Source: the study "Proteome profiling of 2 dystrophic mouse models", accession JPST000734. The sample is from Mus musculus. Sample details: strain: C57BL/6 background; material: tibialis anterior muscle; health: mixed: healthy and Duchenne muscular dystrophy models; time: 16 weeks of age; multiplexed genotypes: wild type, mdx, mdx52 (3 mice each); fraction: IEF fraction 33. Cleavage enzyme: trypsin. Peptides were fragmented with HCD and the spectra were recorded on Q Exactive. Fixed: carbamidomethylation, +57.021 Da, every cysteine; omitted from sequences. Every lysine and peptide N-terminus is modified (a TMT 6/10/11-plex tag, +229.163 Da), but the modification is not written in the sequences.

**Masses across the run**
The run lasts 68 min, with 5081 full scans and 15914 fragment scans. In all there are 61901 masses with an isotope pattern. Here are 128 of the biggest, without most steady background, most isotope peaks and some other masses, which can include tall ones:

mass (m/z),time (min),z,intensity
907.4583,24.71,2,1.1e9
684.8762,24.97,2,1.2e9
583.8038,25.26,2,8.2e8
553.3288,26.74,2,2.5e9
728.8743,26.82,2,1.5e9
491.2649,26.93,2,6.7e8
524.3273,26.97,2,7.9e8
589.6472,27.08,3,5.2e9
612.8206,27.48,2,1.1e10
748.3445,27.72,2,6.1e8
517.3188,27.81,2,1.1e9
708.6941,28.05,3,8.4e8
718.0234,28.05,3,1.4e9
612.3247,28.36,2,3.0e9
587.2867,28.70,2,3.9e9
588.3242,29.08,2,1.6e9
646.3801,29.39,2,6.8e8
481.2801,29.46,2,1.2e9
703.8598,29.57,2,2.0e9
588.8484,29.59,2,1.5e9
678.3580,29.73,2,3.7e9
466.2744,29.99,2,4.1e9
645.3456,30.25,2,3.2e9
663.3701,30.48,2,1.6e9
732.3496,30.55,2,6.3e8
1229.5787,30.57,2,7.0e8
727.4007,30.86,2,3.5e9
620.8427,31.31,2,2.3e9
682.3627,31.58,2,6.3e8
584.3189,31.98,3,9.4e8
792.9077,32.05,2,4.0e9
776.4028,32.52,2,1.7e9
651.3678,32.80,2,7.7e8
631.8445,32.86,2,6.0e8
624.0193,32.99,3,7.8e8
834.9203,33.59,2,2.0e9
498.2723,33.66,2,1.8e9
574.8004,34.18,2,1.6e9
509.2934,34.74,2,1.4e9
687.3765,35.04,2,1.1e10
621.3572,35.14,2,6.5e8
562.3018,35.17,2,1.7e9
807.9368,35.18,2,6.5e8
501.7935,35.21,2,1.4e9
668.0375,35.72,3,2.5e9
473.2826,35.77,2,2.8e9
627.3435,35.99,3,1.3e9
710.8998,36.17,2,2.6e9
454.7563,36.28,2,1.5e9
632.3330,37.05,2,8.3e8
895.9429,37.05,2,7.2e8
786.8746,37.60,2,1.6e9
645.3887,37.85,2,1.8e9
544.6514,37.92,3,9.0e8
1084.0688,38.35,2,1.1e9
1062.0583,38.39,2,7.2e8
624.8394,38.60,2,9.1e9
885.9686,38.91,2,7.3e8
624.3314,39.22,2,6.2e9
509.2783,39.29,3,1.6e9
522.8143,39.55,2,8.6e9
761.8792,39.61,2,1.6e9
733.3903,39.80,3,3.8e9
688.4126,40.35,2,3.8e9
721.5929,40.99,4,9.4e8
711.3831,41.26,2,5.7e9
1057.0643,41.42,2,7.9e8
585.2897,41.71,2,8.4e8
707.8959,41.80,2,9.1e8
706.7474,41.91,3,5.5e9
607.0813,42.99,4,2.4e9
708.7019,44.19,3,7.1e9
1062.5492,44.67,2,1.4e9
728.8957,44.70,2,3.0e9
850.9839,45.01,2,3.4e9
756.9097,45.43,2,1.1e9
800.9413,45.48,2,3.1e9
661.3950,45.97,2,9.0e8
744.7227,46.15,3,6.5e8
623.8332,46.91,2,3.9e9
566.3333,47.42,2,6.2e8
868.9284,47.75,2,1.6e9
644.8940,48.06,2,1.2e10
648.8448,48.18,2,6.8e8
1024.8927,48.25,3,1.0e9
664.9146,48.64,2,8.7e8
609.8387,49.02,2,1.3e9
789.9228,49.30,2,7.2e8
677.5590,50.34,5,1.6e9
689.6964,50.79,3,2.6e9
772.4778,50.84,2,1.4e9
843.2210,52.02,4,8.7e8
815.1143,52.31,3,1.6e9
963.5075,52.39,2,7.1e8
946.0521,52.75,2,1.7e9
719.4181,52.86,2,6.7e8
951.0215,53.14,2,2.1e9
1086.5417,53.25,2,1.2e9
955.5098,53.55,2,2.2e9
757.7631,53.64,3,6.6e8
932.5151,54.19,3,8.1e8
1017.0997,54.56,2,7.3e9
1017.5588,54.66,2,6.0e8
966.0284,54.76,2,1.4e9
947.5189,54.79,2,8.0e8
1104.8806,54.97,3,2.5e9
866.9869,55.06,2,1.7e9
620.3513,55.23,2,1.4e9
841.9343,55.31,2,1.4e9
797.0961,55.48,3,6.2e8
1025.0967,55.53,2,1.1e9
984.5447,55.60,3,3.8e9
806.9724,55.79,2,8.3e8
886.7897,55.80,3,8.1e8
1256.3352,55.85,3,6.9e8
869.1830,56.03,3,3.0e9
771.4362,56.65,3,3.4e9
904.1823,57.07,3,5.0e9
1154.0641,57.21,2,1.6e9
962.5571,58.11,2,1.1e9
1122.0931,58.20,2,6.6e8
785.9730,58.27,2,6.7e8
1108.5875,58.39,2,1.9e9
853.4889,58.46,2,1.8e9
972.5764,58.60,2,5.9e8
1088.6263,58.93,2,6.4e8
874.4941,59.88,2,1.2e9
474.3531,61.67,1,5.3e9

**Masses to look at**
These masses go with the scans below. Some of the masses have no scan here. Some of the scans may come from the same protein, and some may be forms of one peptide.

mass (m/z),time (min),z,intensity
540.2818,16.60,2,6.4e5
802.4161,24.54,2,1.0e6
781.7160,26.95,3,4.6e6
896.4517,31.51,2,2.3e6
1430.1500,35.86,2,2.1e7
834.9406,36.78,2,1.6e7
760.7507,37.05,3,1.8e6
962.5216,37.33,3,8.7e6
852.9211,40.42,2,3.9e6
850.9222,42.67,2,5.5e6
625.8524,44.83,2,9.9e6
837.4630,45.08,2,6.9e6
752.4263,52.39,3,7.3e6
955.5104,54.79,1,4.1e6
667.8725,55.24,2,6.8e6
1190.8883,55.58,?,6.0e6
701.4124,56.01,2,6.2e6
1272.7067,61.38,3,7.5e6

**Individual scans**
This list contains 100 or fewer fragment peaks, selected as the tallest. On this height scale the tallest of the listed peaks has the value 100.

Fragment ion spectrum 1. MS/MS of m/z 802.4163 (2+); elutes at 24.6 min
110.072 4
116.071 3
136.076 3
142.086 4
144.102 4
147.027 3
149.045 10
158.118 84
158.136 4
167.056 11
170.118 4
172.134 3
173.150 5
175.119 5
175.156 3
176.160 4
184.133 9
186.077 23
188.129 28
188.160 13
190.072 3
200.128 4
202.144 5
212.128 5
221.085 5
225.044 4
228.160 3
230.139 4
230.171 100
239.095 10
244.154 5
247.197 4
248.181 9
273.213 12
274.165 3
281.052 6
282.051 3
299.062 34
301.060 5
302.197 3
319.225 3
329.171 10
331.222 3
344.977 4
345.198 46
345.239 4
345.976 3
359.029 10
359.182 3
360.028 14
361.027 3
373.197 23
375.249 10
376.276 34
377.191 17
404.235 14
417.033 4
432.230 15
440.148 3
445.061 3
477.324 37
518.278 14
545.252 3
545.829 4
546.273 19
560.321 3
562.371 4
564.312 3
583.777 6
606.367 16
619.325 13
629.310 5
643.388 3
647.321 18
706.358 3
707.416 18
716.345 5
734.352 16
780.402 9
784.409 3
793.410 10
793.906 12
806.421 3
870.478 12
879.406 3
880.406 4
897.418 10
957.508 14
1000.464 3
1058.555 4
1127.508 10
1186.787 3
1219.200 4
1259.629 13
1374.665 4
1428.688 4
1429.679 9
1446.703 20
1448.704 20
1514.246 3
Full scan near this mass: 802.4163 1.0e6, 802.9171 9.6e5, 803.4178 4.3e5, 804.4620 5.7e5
Match: DSNTSYTETK
ID confidence: confident, 99%
Could also be: none in contention
From: Apoptotic chromatin condensation inducer in the nucleus (Acin1, Q9JIX8)
Matched peaks: 376.276: y1 +K | 477.324: y2 +T | 606.367: y3 +E | 707.416: y4 +T | 870.478: y5 +Y | 957.508: y6 +S | 1058.555: y7 +T | 1259.629: y9 +SN | 345.198: b1 +D | 432.230: b2 +S | 546.273: b3 +N | 647.321: b4 +T | 734.352: b5 +S | 897.418: b6 +Y | 1127.508: b8 +TE | 629.310: b4-18 | 716.345: b5-18 | 879.406: b6-18 | 404.235: a2 | 518.278: a3 | 619.325: a4 | 706.358: a5 | 793.410: p-18(2+) | 793.906: p-17(2+) | 136.076: Y immonium | 230.171: intact tag

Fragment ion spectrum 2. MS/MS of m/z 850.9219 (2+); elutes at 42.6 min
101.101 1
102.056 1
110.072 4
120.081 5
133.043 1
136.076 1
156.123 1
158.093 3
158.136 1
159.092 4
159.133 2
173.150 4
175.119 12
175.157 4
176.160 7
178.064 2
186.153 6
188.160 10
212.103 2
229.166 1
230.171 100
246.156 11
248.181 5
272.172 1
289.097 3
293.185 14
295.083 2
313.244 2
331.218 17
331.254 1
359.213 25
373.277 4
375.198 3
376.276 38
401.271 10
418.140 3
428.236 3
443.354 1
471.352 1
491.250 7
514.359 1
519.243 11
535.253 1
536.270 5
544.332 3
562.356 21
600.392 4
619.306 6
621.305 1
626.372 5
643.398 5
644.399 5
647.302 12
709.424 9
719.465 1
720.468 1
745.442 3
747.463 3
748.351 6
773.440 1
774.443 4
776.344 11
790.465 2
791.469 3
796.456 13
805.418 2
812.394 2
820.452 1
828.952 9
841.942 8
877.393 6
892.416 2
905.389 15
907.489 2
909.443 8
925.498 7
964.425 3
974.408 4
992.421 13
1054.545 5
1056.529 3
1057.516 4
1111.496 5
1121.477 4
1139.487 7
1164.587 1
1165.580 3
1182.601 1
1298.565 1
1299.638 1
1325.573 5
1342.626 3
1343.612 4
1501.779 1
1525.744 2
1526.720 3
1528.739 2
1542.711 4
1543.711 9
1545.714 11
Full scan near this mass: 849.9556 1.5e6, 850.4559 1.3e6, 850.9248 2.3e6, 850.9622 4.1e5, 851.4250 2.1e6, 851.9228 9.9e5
Match: ECQEESFWK
ID confidence: confident, 99%
Could also be: none in contention
From: OCIA domain-containing protein 2 (Ociad2, Q9D8W7)
Matched peaks: 376.276: y1 +K | 562.356: y2 +W | 709.424: y3 +F | 796.456: y4 +S | 925.498: y5 +E | 1054.545: y6 +E | 1182.601: y7 +Q | 1342.626: y8 +C | 359.213: b1 +E | 519.243: b2 +C | 647.302: b3 +Q | 776.344: b4 +E | 905.389: b5 +E | 992.421: b6 +S | 1139.487: b7 +F | 1325.573: b8 +W | 907.489: y5-18 | 1164.587: y7-18 | 1165.580: y7-17 | 974.408: b6-18 | 1121.477: b7-18 | 331.218: a1 | 491.250: a2 | 619.306: a3 | 748.351: a4 | 877.393: a5 | 964.425: a6 | 1111.496: a7 | 418.140: internal CQE | 102.056: E immonium | 120.081: F immonium | 133.043: C(cam) immonium | 159.092: W immonium | 230.171: intact tag

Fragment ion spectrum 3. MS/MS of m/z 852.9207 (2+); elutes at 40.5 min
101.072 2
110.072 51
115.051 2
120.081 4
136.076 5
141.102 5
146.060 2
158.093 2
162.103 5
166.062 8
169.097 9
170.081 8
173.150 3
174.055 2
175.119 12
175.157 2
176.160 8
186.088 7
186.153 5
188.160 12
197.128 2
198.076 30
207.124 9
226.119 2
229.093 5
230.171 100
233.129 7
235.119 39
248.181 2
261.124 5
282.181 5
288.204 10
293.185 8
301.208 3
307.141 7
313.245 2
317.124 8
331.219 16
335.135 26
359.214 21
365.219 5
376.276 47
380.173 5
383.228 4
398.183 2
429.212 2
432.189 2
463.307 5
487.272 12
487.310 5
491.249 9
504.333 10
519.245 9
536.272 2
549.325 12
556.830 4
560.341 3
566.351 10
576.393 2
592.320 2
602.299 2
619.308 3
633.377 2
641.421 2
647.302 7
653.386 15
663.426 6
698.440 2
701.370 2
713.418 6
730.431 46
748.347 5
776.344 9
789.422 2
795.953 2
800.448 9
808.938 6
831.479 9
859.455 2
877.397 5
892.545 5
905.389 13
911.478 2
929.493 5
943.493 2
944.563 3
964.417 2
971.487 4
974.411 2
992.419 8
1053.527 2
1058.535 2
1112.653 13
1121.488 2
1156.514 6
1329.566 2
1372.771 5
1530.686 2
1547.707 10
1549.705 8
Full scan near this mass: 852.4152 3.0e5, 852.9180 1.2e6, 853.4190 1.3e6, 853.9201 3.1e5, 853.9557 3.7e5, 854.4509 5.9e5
Relative to scan 2, the neutral mass is about 4.00 Da heavier. Recurring here: that scan's b1, b2, b3, b4, b5, b6 and y1. Shifted by that mass: scan 2's b8 to 1329.566, y2 to 566.351, y3 to 713.418, y4 to 800.448, y5 to 929.493.
Match: ECQEESFW(kyn)K
ID confidence: fairly confident, 90%
Could also be: none in contention
From: OCIA domain-containing protein 2 (Ociad2, Q9D8W7)
Matched peaks: 376.276: y1 +K | 566.351: y2 +W(kyn) | 713.418: y3 +F | 800.448: y4 +S | 929.493: y5 +E | 1058.535: y6 +E | 359.214: b1 +E | 519.245: b2 +C | 647.302: b3 +Q | 776.344: b4 +E | 905.389: b5 +E | 992.419: b6 +S | 1329.566: b8 +FW(kyn) | 549.325: y2-17 | 911.478: y5-18 | 974.411: b6-18 | 331.219: a1 | 491.249: a2 | 619.308: a3 | 748.347: a4 | 877.397: a5 | 101.072: Q immonium | 120.081: F immonium | 230.171: intact tag

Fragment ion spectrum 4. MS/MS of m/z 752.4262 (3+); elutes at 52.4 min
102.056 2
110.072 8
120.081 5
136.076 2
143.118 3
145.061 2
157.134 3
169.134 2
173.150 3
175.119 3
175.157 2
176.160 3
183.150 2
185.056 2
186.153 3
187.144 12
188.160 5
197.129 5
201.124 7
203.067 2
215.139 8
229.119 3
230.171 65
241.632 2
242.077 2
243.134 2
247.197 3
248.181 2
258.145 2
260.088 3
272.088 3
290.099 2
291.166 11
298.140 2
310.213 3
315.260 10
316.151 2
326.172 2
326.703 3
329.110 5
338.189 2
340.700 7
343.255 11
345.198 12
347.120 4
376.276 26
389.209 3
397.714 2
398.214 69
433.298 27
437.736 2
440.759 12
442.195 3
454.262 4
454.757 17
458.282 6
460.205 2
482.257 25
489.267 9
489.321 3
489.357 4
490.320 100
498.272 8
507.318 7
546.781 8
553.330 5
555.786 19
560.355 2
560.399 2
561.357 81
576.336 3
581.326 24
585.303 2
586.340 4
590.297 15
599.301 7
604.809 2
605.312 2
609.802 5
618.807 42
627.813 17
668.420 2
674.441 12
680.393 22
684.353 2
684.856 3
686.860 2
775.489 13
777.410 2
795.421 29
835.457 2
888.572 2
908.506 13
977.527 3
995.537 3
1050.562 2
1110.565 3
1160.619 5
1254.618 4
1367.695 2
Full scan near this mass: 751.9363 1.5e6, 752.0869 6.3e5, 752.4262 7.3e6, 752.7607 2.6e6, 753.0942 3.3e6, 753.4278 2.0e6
Match: N(deam)HVVDISDSGLITIAGGK
ID confidence: confident, 99%
Could also be: none in contention
From: Glycerol-3-phosphate dehydrogenase, mitochondrial (Gpd2, Q64521)
Matched peaks: 376.276: y1 +K | 433.298: y2 +G | 490.320: y3 +G | 561.357: y4 +A | 674.441: y5 +I | 775.489: y6 +T | 888.572: y7 +I | 345.198: b1 +N(deam) | 482.257: b2 +H | 241.632: b2(2+) | 581.326: b3 +V | 291.166: b3(2+) | 680.393: b4 +V | 340.700: b4(2+) | 795.421: b5 +D | 398.214: b5(2+) | 908.506: b6 +I | 454.757: b6(2+) | 995.537: b7 +S | 498.272: b7(2+) | 1110.565: b8 +D | 555.786: b8(2+) | 599.301: b9(2+) +S | 1254.618: b10 +G | 627.813: b10(2+) | 1367.695: b11 +L | 684.353: b11(2+) | 777.410: b5-18 | 389.209: b5-18(2+) | 977.527: b7-18 | 489.267: b7-18(2+) | 546.781: b8-18(2+) | 590.297: b9-18(2+) | 618.807: b10-18(2+) | 454.262: a2 | 553.330: a3 | 145.061: internal SG | 185.056: internal SD-18 | 187.144: internal IT-28 | 197.129: internal IT-18 | 201.124: internal IS | 203.067: internal SD | 215.139: internal IT | 229.119: internal DI | 242.077: internal DSG-18 | 258.145: internal SGL | 260.088: internal DSG | 272.088: internal SDS-18 | 290.099: internal SDS | 298.140: internal DIS-18 | 316.151: internal DIS | 347.120: internal SDSG | 110.072: H immonium | 230.171: intact tag | 684.856: b11(2+) M+1

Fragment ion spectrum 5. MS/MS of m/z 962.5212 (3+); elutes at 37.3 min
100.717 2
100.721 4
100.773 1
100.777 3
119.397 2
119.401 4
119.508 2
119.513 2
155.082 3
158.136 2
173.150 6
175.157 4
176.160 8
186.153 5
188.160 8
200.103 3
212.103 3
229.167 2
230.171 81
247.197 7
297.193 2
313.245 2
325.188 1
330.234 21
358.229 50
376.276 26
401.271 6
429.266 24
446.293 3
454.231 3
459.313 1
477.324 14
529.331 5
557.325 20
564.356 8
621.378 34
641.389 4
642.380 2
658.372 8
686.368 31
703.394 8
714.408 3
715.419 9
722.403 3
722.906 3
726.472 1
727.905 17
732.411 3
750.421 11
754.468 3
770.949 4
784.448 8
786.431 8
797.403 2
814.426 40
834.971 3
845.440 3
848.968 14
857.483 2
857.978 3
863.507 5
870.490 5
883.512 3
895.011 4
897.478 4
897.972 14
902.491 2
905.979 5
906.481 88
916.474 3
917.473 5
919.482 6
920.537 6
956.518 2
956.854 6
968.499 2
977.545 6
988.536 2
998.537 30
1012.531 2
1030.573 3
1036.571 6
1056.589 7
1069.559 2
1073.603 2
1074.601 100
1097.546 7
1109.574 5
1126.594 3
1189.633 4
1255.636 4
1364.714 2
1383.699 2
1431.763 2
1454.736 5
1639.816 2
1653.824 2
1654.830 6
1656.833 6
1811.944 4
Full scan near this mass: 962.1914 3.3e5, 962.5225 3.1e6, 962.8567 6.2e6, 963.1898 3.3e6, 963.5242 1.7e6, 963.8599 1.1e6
Match: QAQEQPGEKLEDPGGLEGSTK
ID confidence: confident, 99%
Could also be: none in contention
From: Protein phosphatase 1 regulatory subunit 12B (Ppp1r12b, Q8BG95)
Matched peaks: 376.276: y1 +K | 477.324: y2 +T | 564.356: y3 +S | 621.378: y4 +G | 750.421: y5 +E | 863.507: y6 +L | 977.545: y8 +GG | 1074.601: y9 +P | 1189.633: y10 +D | 1431.763: y12 +LE | 895.011: y13(2+) +K | 1036.571: y16(2+) +PGE | 358.229: b1 +Q | 429.266: b2 +A | 557.325: b3 +Q | 686.368: b4 +E | 814.426: b5 +Q | 968.499: b7 +PG | 1097.546: b8 +E | 727.905: b9(2+) +K | 784.448: b10(2+) +L | 848.968: b11(2+) +E | 1811.944: b12 +D | 906.481: b12(2+) | 1255.636: b20(2+) | 459.313: y2-18 | 732.411: y5-18 | 1056.589: y9-18 | 797.403: b5-17 | 897.478: b12-18(2+) | 897.972: b12-17(2+) | 330.234: a1 | 401.271: a2 | 529.331: a3 | 658.372: a4 | 786.431: a5 | 956.518: p-18(3+) | 956.854: p-17(3+) | 155.082: internal PG | 200.103: internal AQ | 212.103: internal PGG | 325.188: internal PGGL | 454.231: internal PGGLE | 715.419: internal KLED | 754.468: internal PGEKL | 883.512: internal PGEKLE | 230.171: intact tag

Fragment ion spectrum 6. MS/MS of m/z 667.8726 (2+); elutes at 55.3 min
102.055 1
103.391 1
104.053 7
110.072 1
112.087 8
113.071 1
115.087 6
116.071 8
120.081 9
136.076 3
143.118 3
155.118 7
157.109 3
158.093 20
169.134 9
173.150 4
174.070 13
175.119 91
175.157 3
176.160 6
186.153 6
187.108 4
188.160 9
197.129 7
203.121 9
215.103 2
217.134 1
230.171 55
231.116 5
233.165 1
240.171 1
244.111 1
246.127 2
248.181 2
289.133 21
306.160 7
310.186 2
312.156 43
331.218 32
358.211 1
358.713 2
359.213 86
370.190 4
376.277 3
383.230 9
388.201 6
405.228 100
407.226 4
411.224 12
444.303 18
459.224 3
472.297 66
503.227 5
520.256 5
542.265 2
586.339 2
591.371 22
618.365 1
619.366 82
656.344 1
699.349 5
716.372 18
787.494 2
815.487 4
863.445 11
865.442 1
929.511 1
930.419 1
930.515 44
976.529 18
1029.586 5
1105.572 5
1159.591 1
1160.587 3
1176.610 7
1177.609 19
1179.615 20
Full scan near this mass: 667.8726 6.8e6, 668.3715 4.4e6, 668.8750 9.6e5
Match: ELFPVDVMR
ID confidence: confident, 99%
Could also be: none in contention
From: Isobutyryl-CoA dehydrogenase, mitochondrial (Acad8, Q9D7B6)
Matched peaks: 175.119: y1 +R | 306.160: y2 +M | 405.228: y3 +V | 520.256: y4 +D | 716.372: y6 +PV | 863.445: y7 +F | 976.529: y8 +L | 359.213: b1 +E | 472.297: b2 +L | 619.366: b3 +F | 815.487: b5 +PV | 930.515: b6 +D | 1029.586: b7 +V | 157.109: y1-18 | 158.093: y1-17 | 289.133: y2-17 | 388.201: y3-17 | 503.227: y4-17 | 699.349: y6-17 | 331.218: a1 | 444.303: a2 | 591.371: a3 | 787.494: a5 | 169.134: internal PV-28 | 187.108: internal VD-28 | 197.129: internal PV | 203.121: internal VM-28 | 215.103: internal VD | 231.116: internal VM | 312.156: internal PVD | 358.211: internal LFP | 411.224: internal PVDV | 459.224: internal FPVD | 542.265: internal PVDVM | 102.055: E immonium | 104.053: M immonium | 112.087: R-17 immonium | 120.081: F immonium | 230.171: intact tag

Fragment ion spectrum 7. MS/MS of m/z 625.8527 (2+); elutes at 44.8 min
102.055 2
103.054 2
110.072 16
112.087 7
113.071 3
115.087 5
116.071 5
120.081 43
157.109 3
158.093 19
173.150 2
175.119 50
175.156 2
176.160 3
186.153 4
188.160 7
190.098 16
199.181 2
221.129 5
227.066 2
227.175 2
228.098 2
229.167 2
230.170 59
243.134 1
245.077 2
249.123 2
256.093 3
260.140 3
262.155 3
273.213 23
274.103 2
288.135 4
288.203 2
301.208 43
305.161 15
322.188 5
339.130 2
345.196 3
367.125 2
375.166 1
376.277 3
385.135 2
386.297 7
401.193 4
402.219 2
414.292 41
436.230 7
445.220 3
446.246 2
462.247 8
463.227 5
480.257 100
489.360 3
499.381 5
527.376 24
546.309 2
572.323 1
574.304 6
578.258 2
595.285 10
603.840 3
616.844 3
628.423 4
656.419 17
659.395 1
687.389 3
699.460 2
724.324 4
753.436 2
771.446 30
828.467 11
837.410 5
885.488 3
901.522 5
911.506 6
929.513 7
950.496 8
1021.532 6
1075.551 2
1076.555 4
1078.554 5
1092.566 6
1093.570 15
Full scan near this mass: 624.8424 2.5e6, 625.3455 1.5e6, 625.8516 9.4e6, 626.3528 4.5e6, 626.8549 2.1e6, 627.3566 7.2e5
Match: ALLEDGTFR
ID confidence: confident, 99%
Could also be: none in contention
From: NmrA-like family domain-containing protein 1 (Nmral1, Q8K2T1)
Matched peaks: 175.119: y1 +R | 322.188: y2 +F | 480.257: y4 +GT | 595.285: y5 +D | 724.324: y6 +E | 837.410: y7 +L | 950.496: y8 +L | 301.208: b1 +A | 414.292: b2 +L | 527.376: b3 +L | 656.419: b4 +E | 771.446: b5 +D | 828.467: b6 +G | 929.513: b7 +T | 157.109: y1-18 | 158.093: y1-17 | 305.161: y2-17 | 462.247: y4-18 | 463.227: y4-17 | 578.258: y5-17 | 753.436: b5-18 | 911.506: b7-18 | 273.213: a1 | 386.297: a2 | 499.381: a3 | 628.423: a4 | 901.522: a7 | 616.844: p-18(2+) | 199.181: internal LL-28 | 221.129: internal TF-28 | 227.066: internal ED-18 | 227.175: internal LL | 243.134: internal LE | 245.077: internal ED | 249.123: internal TF | 256.093: internal DGT-18 | 274.103: internal DGT | 102.055: E immonium | 112.087: R-17 immonium | 120.081: F immonium | 230.170: intact tag

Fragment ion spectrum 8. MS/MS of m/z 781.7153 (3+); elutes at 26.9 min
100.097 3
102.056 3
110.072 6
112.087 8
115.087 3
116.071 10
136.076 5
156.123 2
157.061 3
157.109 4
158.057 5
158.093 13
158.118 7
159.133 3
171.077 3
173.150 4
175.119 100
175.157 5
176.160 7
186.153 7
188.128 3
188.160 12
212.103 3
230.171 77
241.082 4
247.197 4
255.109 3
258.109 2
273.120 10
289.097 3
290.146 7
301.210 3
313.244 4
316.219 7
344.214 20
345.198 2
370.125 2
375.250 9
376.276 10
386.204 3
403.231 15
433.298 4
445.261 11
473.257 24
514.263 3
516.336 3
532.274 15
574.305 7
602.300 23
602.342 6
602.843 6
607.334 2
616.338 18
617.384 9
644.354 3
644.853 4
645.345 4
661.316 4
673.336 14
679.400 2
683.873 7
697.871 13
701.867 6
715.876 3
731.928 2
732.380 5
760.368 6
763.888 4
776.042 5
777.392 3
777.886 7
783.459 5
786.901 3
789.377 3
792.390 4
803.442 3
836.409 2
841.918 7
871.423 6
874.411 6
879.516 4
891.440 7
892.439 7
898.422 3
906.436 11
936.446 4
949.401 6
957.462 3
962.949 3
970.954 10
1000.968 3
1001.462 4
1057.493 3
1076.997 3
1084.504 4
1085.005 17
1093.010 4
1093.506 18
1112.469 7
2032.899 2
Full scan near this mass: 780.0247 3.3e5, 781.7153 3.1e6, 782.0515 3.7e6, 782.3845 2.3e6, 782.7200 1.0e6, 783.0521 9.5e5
Match: NEEASNKYCQEELDR
ID confidence: confident, 99%
Could also be: none in contention
From: Guanylate-binding protein 6 (Gbp6, A0A0G2JDV3)
Matched peaks: 175.119: y1 +R | 290.146: y2 +D | 403.231: y3 +L | 532.274: y4 +E | 661.316: y5 +E | 789.377: y6 +Q | 949.401: y7 +C | 1112.469: y8 +Y | 792.390: y10(2+) +NK | 871.423: y12(2+) +AS | 344.214: b1 +N | 473.257: b2 +E | 602.300: b3 +E | 673.336: b4 +A | 760.368: b5 +S | 874.411: b6 +N | 616.338: b7(2+) +K | 697.871: b8(2+) +Y | 777.886: b9(2+) +C | 841.918: b10(2+) +Q | 906.436: b11(2+) +E | 970.954: b12(2+) +E | 1085.005: b14(2+) +LD | 157.109: y1-18 | 158.093: y1-17 | 273.120: y2-17 | 386.204: y3-17 | 514.263: y4-18 | 607.334: b7-18(2+) | 316.219: a1 | 445.261: a2 | 574.305: a3 | 645.345: a4 | 776.042: p-17(3+) | 258.109: internal QE | 289.097: internal CQ | 102.056: E immonium | 112.087: R-17 immonium | 136.076: Y immonium | 230.171: intact tag

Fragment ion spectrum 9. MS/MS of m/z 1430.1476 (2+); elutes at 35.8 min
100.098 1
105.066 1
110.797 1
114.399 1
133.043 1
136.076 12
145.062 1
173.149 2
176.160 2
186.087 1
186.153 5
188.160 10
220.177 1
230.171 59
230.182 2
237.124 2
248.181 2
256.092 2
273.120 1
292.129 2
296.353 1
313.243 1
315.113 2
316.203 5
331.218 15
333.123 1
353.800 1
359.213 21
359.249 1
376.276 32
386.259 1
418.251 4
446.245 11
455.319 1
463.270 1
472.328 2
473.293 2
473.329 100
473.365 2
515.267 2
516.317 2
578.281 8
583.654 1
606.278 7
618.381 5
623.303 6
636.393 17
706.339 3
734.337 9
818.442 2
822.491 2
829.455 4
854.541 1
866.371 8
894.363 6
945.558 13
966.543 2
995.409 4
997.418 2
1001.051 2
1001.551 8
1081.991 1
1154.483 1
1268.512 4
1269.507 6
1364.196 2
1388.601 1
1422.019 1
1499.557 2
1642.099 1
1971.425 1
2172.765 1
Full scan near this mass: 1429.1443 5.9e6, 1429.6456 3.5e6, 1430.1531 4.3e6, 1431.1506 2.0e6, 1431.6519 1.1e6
Match: ESCQCTGTDCATYQGSSVYPK via the M+2 peak
ID confidence: fairly confident, 90%
Could also be: ESCQCTGTDCATYQ(deam)GSSVYPK via the M+1 peak [doubtful, 5%]
A deamidated peptide is hard to tell from a heavier isotope of the unmodified one.
From: Tetraspanin-8 (Tspan8, Q8R3G9)
Matched peaks under the best match: 376.276: y1 +K | 473.329: y2 +P | 636.393: y3 +Y | 822.491: y5 +SV | 966.543: y7 +GS | 359.213: b1 +E | 446.245: b2 +S | 606.278: b3 +C | 734.337: b4 +Q | 894.363: b5 +C | 995.409: b6 +T | 1268.512: b9 +GTD | 1499.557: b11 +CA | 359.249: y1-17 | 455.319: y2-18 | 618.381: y3-18 | 331.218: a1 | 418.251: a2 | 578.281: a3 | 706.339: a4 | 866.371: a5 | 145.062: internal GS | 186.087: internal QG | 273.120: internal QGS | 292.129: internal YQ | 315.113: internal CAT-18 | 333.123: internal CAT | 133.043: C(cam) immonium | 136.076: Y immonium | 230.171: intact tag | 1269.507: b9 M+1

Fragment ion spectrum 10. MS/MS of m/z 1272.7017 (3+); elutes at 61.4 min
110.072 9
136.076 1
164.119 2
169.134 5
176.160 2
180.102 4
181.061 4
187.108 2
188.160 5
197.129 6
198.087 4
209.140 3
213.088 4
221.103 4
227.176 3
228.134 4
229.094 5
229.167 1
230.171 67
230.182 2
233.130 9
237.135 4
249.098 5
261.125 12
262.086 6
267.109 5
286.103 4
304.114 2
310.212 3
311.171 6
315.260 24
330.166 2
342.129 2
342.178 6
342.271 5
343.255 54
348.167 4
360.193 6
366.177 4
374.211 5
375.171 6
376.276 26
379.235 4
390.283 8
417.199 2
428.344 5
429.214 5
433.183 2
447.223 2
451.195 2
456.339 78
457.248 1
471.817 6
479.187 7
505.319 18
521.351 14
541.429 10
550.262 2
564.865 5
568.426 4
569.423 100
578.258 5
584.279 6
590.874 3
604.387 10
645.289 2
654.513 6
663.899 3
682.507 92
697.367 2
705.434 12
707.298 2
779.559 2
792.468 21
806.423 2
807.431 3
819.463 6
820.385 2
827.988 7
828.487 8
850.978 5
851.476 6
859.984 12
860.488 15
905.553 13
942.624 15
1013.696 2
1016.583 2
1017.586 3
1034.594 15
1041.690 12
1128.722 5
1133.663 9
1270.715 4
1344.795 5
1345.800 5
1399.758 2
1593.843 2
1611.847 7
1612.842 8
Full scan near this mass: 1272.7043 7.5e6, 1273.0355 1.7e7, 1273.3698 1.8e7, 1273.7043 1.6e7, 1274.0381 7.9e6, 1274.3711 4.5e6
Match: ILLLPYVSSELNM(ox)IIM(ox)LPDEHVELSTVEK
ID confidence: confident, 99%
Could also be: none in contention
From: Serpin B6 (Serpinb6, Q60854)
Matched peaks: 376.276: y1 +K | 505.319: y2 +E | 604.387: y3 +V | 705.434: y4 +T | 792.468: y5 +S | 905.553: y6 +L | 1034.594: y7 +E | 1133.663: y8 +V | 1270.715: y9 +H | 1399.758: y10 +E | 1611.847: y12 +PD | 806.423: y12(2+) | 343.255: b1 +I | 456.339: b2 +L | 569.423: b3 +L | 682.507: b4 +L | 779.559: b5 +P | 942.624: b6 +Y | 1041.690: b7 +V | 1128.722: b8 +S | 1344.795: b10 +SE | 1016.583: y7-18 | 1593.843: y12-18 | 315.260: a1 | 428.344: a2 | 541.429: a3 | 654.513: a4 | 1013.696: a7 | 187.108: internal VS | 209.140: internal HV-28 | 213.088: internal PD | 227.176: internal LL | 228.134: internal LN | 233.130: internal PY-28 | 237.135: internal HV | 249.098: internal EH-18 | 261.125: internal PY | 262.086: internal NM(ox) | 267.109: internal EH | 286.103: internal SSE-18 | 304.114: internal SSE | 330.166: internal SEL | 342.129: internal PDE | 348.167: internal EHV-18 | 360.193: internal PYV | 366.177: internal EHV | 374.211: internal LPY | 375.171: internal LNM(ox) | 417.199: internal SSEL | 447.223: internal PYVS | 479.187: internal PDEH | 578.258: internal PDEHV | 707.298: internal PDEHVE | 110.072: H immonium | 136.076: Y immonium | 230.171: intact tag | 1345.800: b10 M+1 | 1612.842: y12 M+1

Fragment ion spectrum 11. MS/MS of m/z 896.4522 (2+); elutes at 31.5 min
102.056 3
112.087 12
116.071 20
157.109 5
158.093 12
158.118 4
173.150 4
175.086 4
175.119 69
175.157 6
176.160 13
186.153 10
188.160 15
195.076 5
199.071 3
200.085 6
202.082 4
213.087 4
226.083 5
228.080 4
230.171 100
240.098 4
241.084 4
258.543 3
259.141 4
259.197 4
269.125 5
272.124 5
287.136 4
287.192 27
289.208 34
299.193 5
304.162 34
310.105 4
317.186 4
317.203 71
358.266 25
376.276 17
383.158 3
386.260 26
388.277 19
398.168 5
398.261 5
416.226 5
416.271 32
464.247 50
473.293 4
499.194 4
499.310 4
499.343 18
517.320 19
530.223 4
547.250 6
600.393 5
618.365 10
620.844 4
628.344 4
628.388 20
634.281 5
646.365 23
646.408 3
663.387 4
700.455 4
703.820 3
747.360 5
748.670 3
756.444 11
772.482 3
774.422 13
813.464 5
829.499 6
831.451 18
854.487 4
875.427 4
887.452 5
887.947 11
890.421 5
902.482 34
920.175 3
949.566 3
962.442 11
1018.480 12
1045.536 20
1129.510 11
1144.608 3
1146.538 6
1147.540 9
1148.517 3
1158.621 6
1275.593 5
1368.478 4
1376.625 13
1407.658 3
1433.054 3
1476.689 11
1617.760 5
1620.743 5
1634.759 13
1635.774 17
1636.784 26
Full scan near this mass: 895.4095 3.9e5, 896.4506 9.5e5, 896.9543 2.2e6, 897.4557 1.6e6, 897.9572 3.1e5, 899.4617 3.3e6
Match: SVTEQGAE(me)LSNEER
ID confidence: fairly confident, 90%
Could also be: none in contention
From: 14-3-3 protein zeta/delta (Ywhaz, P63101)
Matched peaks: 175.119: y1 +R | 304.162: y2 +E | 547.250: y4 +NE | 634.281: y5 +S | 747.360: y6 +L | 890.421: y7 +E(me) | 1018.480: y9 +GA | 1146.538: y10 +Q | 1275.593: y11 +E | 1376.625: y12 +T | 317.203: b1 +S | 416.271: b2 +V | 517.320: b3 +T | 646.365: b4 +E | 774.422: b5 +Q | 831.451: b6 +G | 902.482: b7 +A | 1045.536: b8 +E(me) | 1158.621: b9 +L | 157.109: y1-18 | 158.093: y1-17 | 287.136: y2-17 | 530.223: y4-17 | 1129.510: y10-17 | 398.261: b2-18 | 499.310: b3-18 | 628.344: b4-18 | 289.208: a1 | 388.277: a2 | 618.365: a4 | 887.452: p-18(2+) | 887.947: p-17(2+) | 202.082: internal SN | 272.124: internal GAE(me) | 102.056: E immonium | 112.087: R-17 immonium | 230.171: intact tag

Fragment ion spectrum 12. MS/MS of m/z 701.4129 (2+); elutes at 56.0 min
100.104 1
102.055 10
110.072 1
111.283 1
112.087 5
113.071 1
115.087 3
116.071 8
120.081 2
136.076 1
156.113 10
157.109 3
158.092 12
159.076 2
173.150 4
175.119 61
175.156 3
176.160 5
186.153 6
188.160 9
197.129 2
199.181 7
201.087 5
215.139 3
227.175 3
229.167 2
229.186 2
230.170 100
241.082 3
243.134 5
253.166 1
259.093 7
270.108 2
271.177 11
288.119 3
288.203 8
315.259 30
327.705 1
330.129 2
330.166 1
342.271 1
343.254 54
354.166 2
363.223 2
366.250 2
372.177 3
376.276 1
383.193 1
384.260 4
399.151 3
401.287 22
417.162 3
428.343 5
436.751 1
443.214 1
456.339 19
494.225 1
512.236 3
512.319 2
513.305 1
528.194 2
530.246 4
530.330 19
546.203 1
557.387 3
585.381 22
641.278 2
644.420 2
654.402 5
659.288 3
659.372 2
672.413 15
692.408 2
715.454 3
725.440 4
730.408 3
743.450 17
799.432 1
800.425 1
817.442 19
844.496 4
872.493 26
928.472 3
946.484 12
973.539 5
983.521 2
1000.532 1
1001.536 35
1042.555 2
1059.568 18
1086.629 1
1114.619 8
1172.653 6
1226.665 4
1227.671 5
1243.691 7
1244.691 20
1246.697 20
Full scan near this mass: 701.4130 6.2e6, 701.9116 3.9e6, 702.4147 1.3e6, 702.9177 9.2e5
Match: LIESAEELIR
ID confidence: confident, 99%
Could also be: none in contention
From: DnaJ homolog subfamily C member 3 (Dnajc3, Q91YW3)
Matched peaks: 175.119: y1 +R | 288.203: y2 +I | 401.287: y3 +L | 530.330: y4 +E | 659.372: y5 +E | 730.408: y6 +A | 817.442: y7 +S | 946.484: y8 +E | 1059.568: y9 +I | 343.254: b1 +L | 456.339: b2 +I | 585.381: b3 +E | 672.413: b4 +S | 743.450: b5 +A | 872.493: b6 +E | 1001.536: b7 +E | 1114.619: b8 +L | 157.109: y1-18 | 158.092: y1-17 | 271.177: y2-17 | 384.260: y3-17 | 512.319: y4-18 | 513.305: y4-17 | 799.432: y7-18 | 928.472: y8-18 | 654.402: b4-18 | 725.440: b5-18 | 983.521: b7-18 | 315.259: a1 | 428.343: a2 | 557.387: a3 | 644.420: a4 | 715.454: a5 | 844.496: a6 | 973.539: a7 | 1086.629: a8 | 692.408: p-18(2+) | 159.076: internal SA | 199.181: internal LI-28 | 201.087: internal AE | 215.139: internal IE-28 | 227.175: internal LI | 241.082: internal EE-18 | 243.134: internal IE | 259.093: internal EE | 270.108: internal ESA-18 | 288.119: internal ESA | 330.129: internal AEE | 330.166: internal IES | 354.166: internal EEL-18 | 372.177: internal EEL | 417.162: internal ESAE | 443.214: internal AEEL | 102.055: E immonium | 112.087: R-17 immonium | 230.170: intact tag

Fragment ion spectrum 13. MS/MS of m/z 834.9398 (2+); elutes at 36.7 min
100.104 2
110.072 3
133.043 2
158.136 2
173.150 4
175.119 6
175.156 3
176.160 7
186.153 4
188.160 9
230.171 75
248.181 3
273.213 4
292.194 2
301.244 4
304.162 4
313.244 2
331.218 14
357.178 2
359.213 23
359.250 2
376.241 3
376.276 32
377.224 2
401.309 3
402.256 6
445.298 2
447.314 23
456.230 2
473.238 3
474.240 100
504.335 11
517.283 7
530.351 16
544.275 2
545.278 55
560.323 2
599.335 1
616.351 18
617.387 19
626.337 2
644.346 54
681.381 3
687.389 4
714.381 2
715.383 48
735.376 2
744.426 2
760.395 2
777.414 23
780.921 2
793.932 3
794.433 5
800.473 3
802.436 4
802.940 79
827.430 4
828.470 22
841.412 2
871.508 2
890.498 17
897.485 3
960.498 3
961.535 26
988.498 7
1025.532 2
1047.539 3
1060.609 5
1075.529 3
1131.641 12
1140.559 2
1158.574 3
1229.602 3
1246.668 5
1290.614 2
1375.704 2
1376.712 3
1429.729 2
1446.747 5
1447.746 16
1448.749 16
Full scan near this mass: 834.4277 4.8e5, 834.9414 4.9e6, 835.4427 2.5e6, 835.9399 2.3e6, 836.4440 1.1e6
Match: EDAVALCSM(ox)AK
ID confidence: confident, 99%
Could also be: none in contention
From: Isobutyryl-CoA dehydrogenase, mitochondrial (Acad8, Q9D7B6)
Matched peaks: 376.276: y1 +K | 447.314: y2 +A | 681.381: y4 +SM(ox) | 841.412: y5 +C | 1025.532: y7 +AL | 359.213: b1 +E | 474.240: b2 +D | 545.278: b3 +A | 644.346: b4 +V | 715.383: b5 +A | 828.470: b6 +L | 988.498: b7 +C | 1075.529: b8 +S | 359.250: y1-17 | 530.351: y3-64 | 617.387: y4-64 | 777.414: y5-64 | 890.498: y6-64 | 961.535: y7-64 | 1060.609: y8-64 | 1131.641: y9-64 | 1246.668: y10-64 | 456.230: b2-18 | 626.337: b4-18 | 1158.574: b9-64 | 1229.602: b10-64 | 331.218: a1 | 517.283: a3 | 616.351: a4 | 687.389: a5 | 800.473: a6 | 960.498: a7 | 1047.539: a8 | 802.940: p-64(2+) | 357.178: internal DAVA | 133.043: C(cam) immonium | 230.171: intact tag

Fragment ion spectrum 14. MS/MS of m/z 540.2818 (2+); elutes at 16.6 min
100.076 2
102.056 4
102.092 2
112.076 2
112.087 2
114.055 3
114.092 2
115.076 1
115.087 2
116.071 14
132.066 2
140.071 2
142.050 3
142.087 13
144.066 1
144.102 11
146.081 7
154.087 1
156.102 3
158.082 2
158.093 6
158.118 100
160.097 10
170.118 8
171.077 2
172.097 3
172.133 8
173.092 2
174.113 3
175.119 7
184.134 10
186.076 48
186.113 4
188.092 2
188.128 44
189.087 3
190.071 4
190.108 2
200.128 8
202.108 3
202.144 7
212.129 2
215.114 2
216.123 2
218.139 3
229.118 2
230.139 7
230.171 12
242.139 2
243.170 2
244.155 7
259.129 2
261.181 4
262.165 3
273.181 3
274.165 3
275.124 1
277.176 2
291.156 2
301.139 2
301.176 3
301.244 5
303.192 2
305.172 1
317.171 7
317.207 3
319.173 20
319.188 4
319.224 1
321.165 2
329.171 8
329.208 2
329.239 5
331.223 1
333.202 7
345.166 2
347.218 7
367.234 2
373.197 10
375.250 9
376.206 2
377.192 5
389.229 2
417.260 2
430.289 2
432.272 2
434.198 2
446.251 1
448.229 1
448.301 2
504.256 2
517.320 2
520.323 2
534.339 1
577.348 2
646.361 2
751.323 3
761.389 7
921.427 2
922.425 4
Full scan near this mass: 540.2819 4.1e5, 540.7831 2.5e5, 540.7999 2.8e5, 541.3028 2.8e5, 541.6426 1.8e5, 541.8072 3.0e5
Match: VTSEDSGR
ID confidence: fairly confident, 90%
Could also be: none in contention
From: Myomesin-3 (Myom3, A2ABU4)
Matched peaks: 175.119: y1 +R | 319.173: y3 +SG | 434.198: y4 +D | 751.323: y7 +TSE | 329.239: b1 +V | 430.289: b2 +T | 517.320: b3 +S | 646.361: b4 +E | 761.389: b5 +D | 158.093: y1-17 | 215.114: y2-17 | 301.244: a1 | 102.056: E immonium | 112.087: R-17 immonium | 230.171: intact tag

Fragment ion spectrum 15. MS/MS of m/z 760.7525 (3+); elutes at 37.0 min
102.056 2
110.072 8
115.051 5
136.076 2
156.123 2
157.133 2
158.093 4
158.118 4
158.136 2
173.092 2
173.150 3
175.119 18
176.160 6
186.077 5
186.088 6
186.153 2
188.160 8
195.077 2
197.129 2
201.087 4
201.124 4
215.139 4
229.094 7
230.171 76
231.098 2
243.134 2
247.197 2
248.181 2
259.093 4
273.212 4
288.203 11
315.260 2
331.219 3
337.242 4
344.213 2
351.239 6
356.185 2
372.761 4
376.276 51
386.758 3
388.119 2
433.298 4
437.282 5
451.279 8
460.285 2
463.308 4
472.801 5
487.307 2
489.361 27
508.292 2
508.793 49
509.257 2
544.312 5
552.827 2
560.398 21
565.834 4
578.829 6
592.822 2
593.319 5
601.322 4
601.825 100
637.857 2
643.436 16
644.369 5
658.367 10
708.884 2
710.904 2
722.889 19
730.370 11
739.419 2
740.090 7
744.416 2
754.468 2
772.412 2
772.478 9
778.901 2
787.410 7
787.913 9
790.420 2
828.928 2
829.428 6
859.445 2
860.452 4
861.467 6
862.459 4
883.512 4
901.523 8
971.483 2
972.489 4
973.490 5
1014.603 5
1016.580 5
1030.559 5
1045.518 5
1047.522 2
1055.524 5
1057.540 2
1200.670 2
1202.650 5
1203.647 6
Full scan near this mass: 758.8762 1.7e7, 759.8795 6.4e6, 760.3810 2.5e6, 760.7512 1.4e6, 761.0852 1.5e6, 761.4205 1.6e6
Match: NKAEDADIEEM(ox)ALK
ID confidence: confident, 99%
Could also be: none in contention
From: O-phosphoseryl-tRNA(Sec) selenium transferase (Sepsecs, Q6P6M7)
Matched peaks: 376.276: y1 +K | 489.361: y2 +L | 560.398: y3 +A | 344.213: b1 +N | 351.239: b2(2+) +K | 386.758: b3(2+) +A | 451.279: b4(2+) +E | 1016.580: b5 +D | 508.793: b5(2+) | 544.312: b6(2+) +A | 1202.650: b7 +D | 601.825: b7(2+) | 658.367: b8(2+) +I | 722.889: b9(2+) +E | 787.410: b10(2+) +E | 643.436: y4-64 | 772.478: y5-64 | 901.523: y6-64 | 1014.603: y7-64 | 1200.670: y9-64 | 592.822: b7-18(2+) | 778.901: b10-17(2+) | 739.419: p-64(3+) | 173.092: internal AE-28 | 201.087: internal AE | 215.139: internal IE-28 | 231.098: internal EE-28 | 243.134: internal IE | 259.093: internal EE | 102.056: E immonium | 230.171: intact tag | 787.913: b10(2+) M+1 | 1203.647: b7 M+1

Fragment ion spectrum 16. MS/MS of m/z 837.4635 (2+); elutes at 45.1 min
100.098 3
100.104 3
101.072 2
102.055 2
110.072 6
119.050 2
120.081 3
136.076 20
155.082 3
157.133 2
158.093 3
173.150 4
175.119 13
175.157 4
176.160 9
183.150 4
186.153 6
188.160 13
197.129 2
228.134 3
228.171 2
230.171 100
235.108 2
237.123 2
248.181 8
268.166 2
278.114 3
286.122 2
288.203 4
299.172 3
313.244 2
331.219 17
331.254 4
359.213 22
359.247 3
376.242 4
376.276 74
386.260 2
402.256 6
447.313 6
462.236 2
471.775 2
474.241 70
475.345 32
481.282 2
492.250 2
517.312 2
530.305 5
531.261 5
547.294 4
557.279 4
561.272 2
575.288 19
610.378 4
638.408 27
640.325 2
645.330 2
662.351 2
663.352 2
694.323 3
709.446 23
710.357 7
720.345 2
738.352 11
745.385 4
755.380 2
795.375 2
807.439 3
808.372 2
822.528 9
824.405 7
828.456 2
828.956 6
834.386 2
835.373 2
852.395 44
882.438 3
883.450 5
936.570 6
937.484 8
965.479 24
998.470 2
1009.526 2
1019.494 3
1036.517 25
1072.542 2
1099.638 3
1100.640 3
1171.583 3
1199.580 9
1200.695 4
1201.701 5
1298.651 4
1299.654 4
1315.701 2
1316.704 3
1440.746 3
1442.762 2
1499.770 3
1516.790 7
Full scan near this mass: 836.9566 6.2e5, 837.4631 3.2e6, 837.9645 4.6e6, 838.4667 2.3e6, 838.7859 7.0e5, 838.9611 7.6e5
Match: EDTYNLAYVK
ID confidence: confident, 99%
Could also be: none in contention
From: Leukocyte elastase inhibitor (Serpinb9, O08797)
Matched peaks: 376.276: y1 +K | 475.345: y2 +V | 638.408: y3 +Y | 709.446: y4 +A | 822.528: y5 +L | 936.570: y6 +N | 1099.638: y7 +Y | 1200.695: y8 +T | 1315.701: y9 +D | 359.213: b1 +E | 474.241: b2 +D | 575.288: b3 +T | 738.352: b4 +Y | 852.395: b5 +N | 965.479: b6 +L | 1036.517: b7 +A | 1199.580: b8 +Y | 1298.651: b9 +V | 359.247: y1-17 | 557.279: b3-18 | 720.345: b4-18 | 834.386: b5-18 | 835.373: b5-17 | 1019.494: b7-17 | 331.219: a1 | 547.294: a3 | 710.357: a4 | 824.405: a5 | 937.484: a6 | 1171.583: a8 | 828.456: p-18(2+) | 828.956: p-17(2+) | 228.134: internal NL | 235.108: internal AY | 278.114: internal YN | 299.172: internal NLA | 462.236: internal YNLA | 492.250: internal TYNL | 102.055: E immonium | 136.076: Y immonium | 230.171: intact tag | 1100.640: y7 M+1 | 1201.701: y8 M+1 | 1299.654: b9 M+1 | 1316.704: y9 M+1

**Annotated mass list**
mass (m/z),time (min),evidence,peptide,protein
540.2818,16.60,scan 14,VTSEDSGR,Myom3
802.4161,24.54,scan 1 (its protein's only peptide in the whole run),DSNTSYTETK,Acin1 (rests on one peptide)
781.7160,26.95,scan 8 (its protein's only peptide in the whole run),NEEASNKYCQEELDR,Gbp6 (rests on one peptide)
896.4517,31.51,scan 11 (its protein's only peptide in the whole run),SVTEQGAE(me)LSNEER,Ywhaz (rests on one peptide)
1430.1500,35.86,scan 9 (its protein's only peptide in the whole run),ESCQCTGTDCATYQGSSVYPK via the M+2 peak,Tspan8 (rests on one peptide)
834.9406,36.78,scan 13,EDAVALCSM(ox)AK,Acad8
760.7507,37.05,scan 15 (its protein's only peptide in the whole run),NKAEDADIEEM(ox)ALK,Sepsecs (rests on one peptide)
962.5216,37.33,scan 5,QAQEQPGEKLEDPGGLEGSTK,Ppp1r12b
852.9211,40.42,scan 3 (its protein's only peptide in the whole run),ECQEESFW(kyn)K,Ociad2 (rests on one peptide)
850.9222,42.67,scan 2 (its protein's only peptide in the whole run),ECQEESFWK,Ociad2 (rests on one peptide)
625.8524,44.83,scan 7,ALLEDGTFR,Nmral1
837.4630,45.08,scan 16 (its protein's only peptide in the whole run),EDTYNLAYVK,Serpinb9 (rests on one peptide)
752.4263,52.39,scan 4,N(deam)HVVDISDSGLITIAGGK,Gpd2
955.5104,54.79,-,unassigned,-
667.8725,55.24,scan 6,ELFPVDVMR,Acad8
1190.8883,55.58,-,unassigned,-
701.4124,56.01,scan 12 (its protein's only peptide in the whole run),LIESAEELIR,Dnajc3 (rests on one peptide)
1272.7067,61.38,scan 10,ILLLPYVSSELNM(ox)IIM(ox)LPDEHVELSTVEK,Serpinb6

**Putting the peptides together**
- Scans 6 and 13: 2 peptides of Isobutyryl-CoA dehydrogenase, mitochondrial (Acad8, Q9D7B6). These scans cover residues 69-77 and 343-353 of its 413 residues.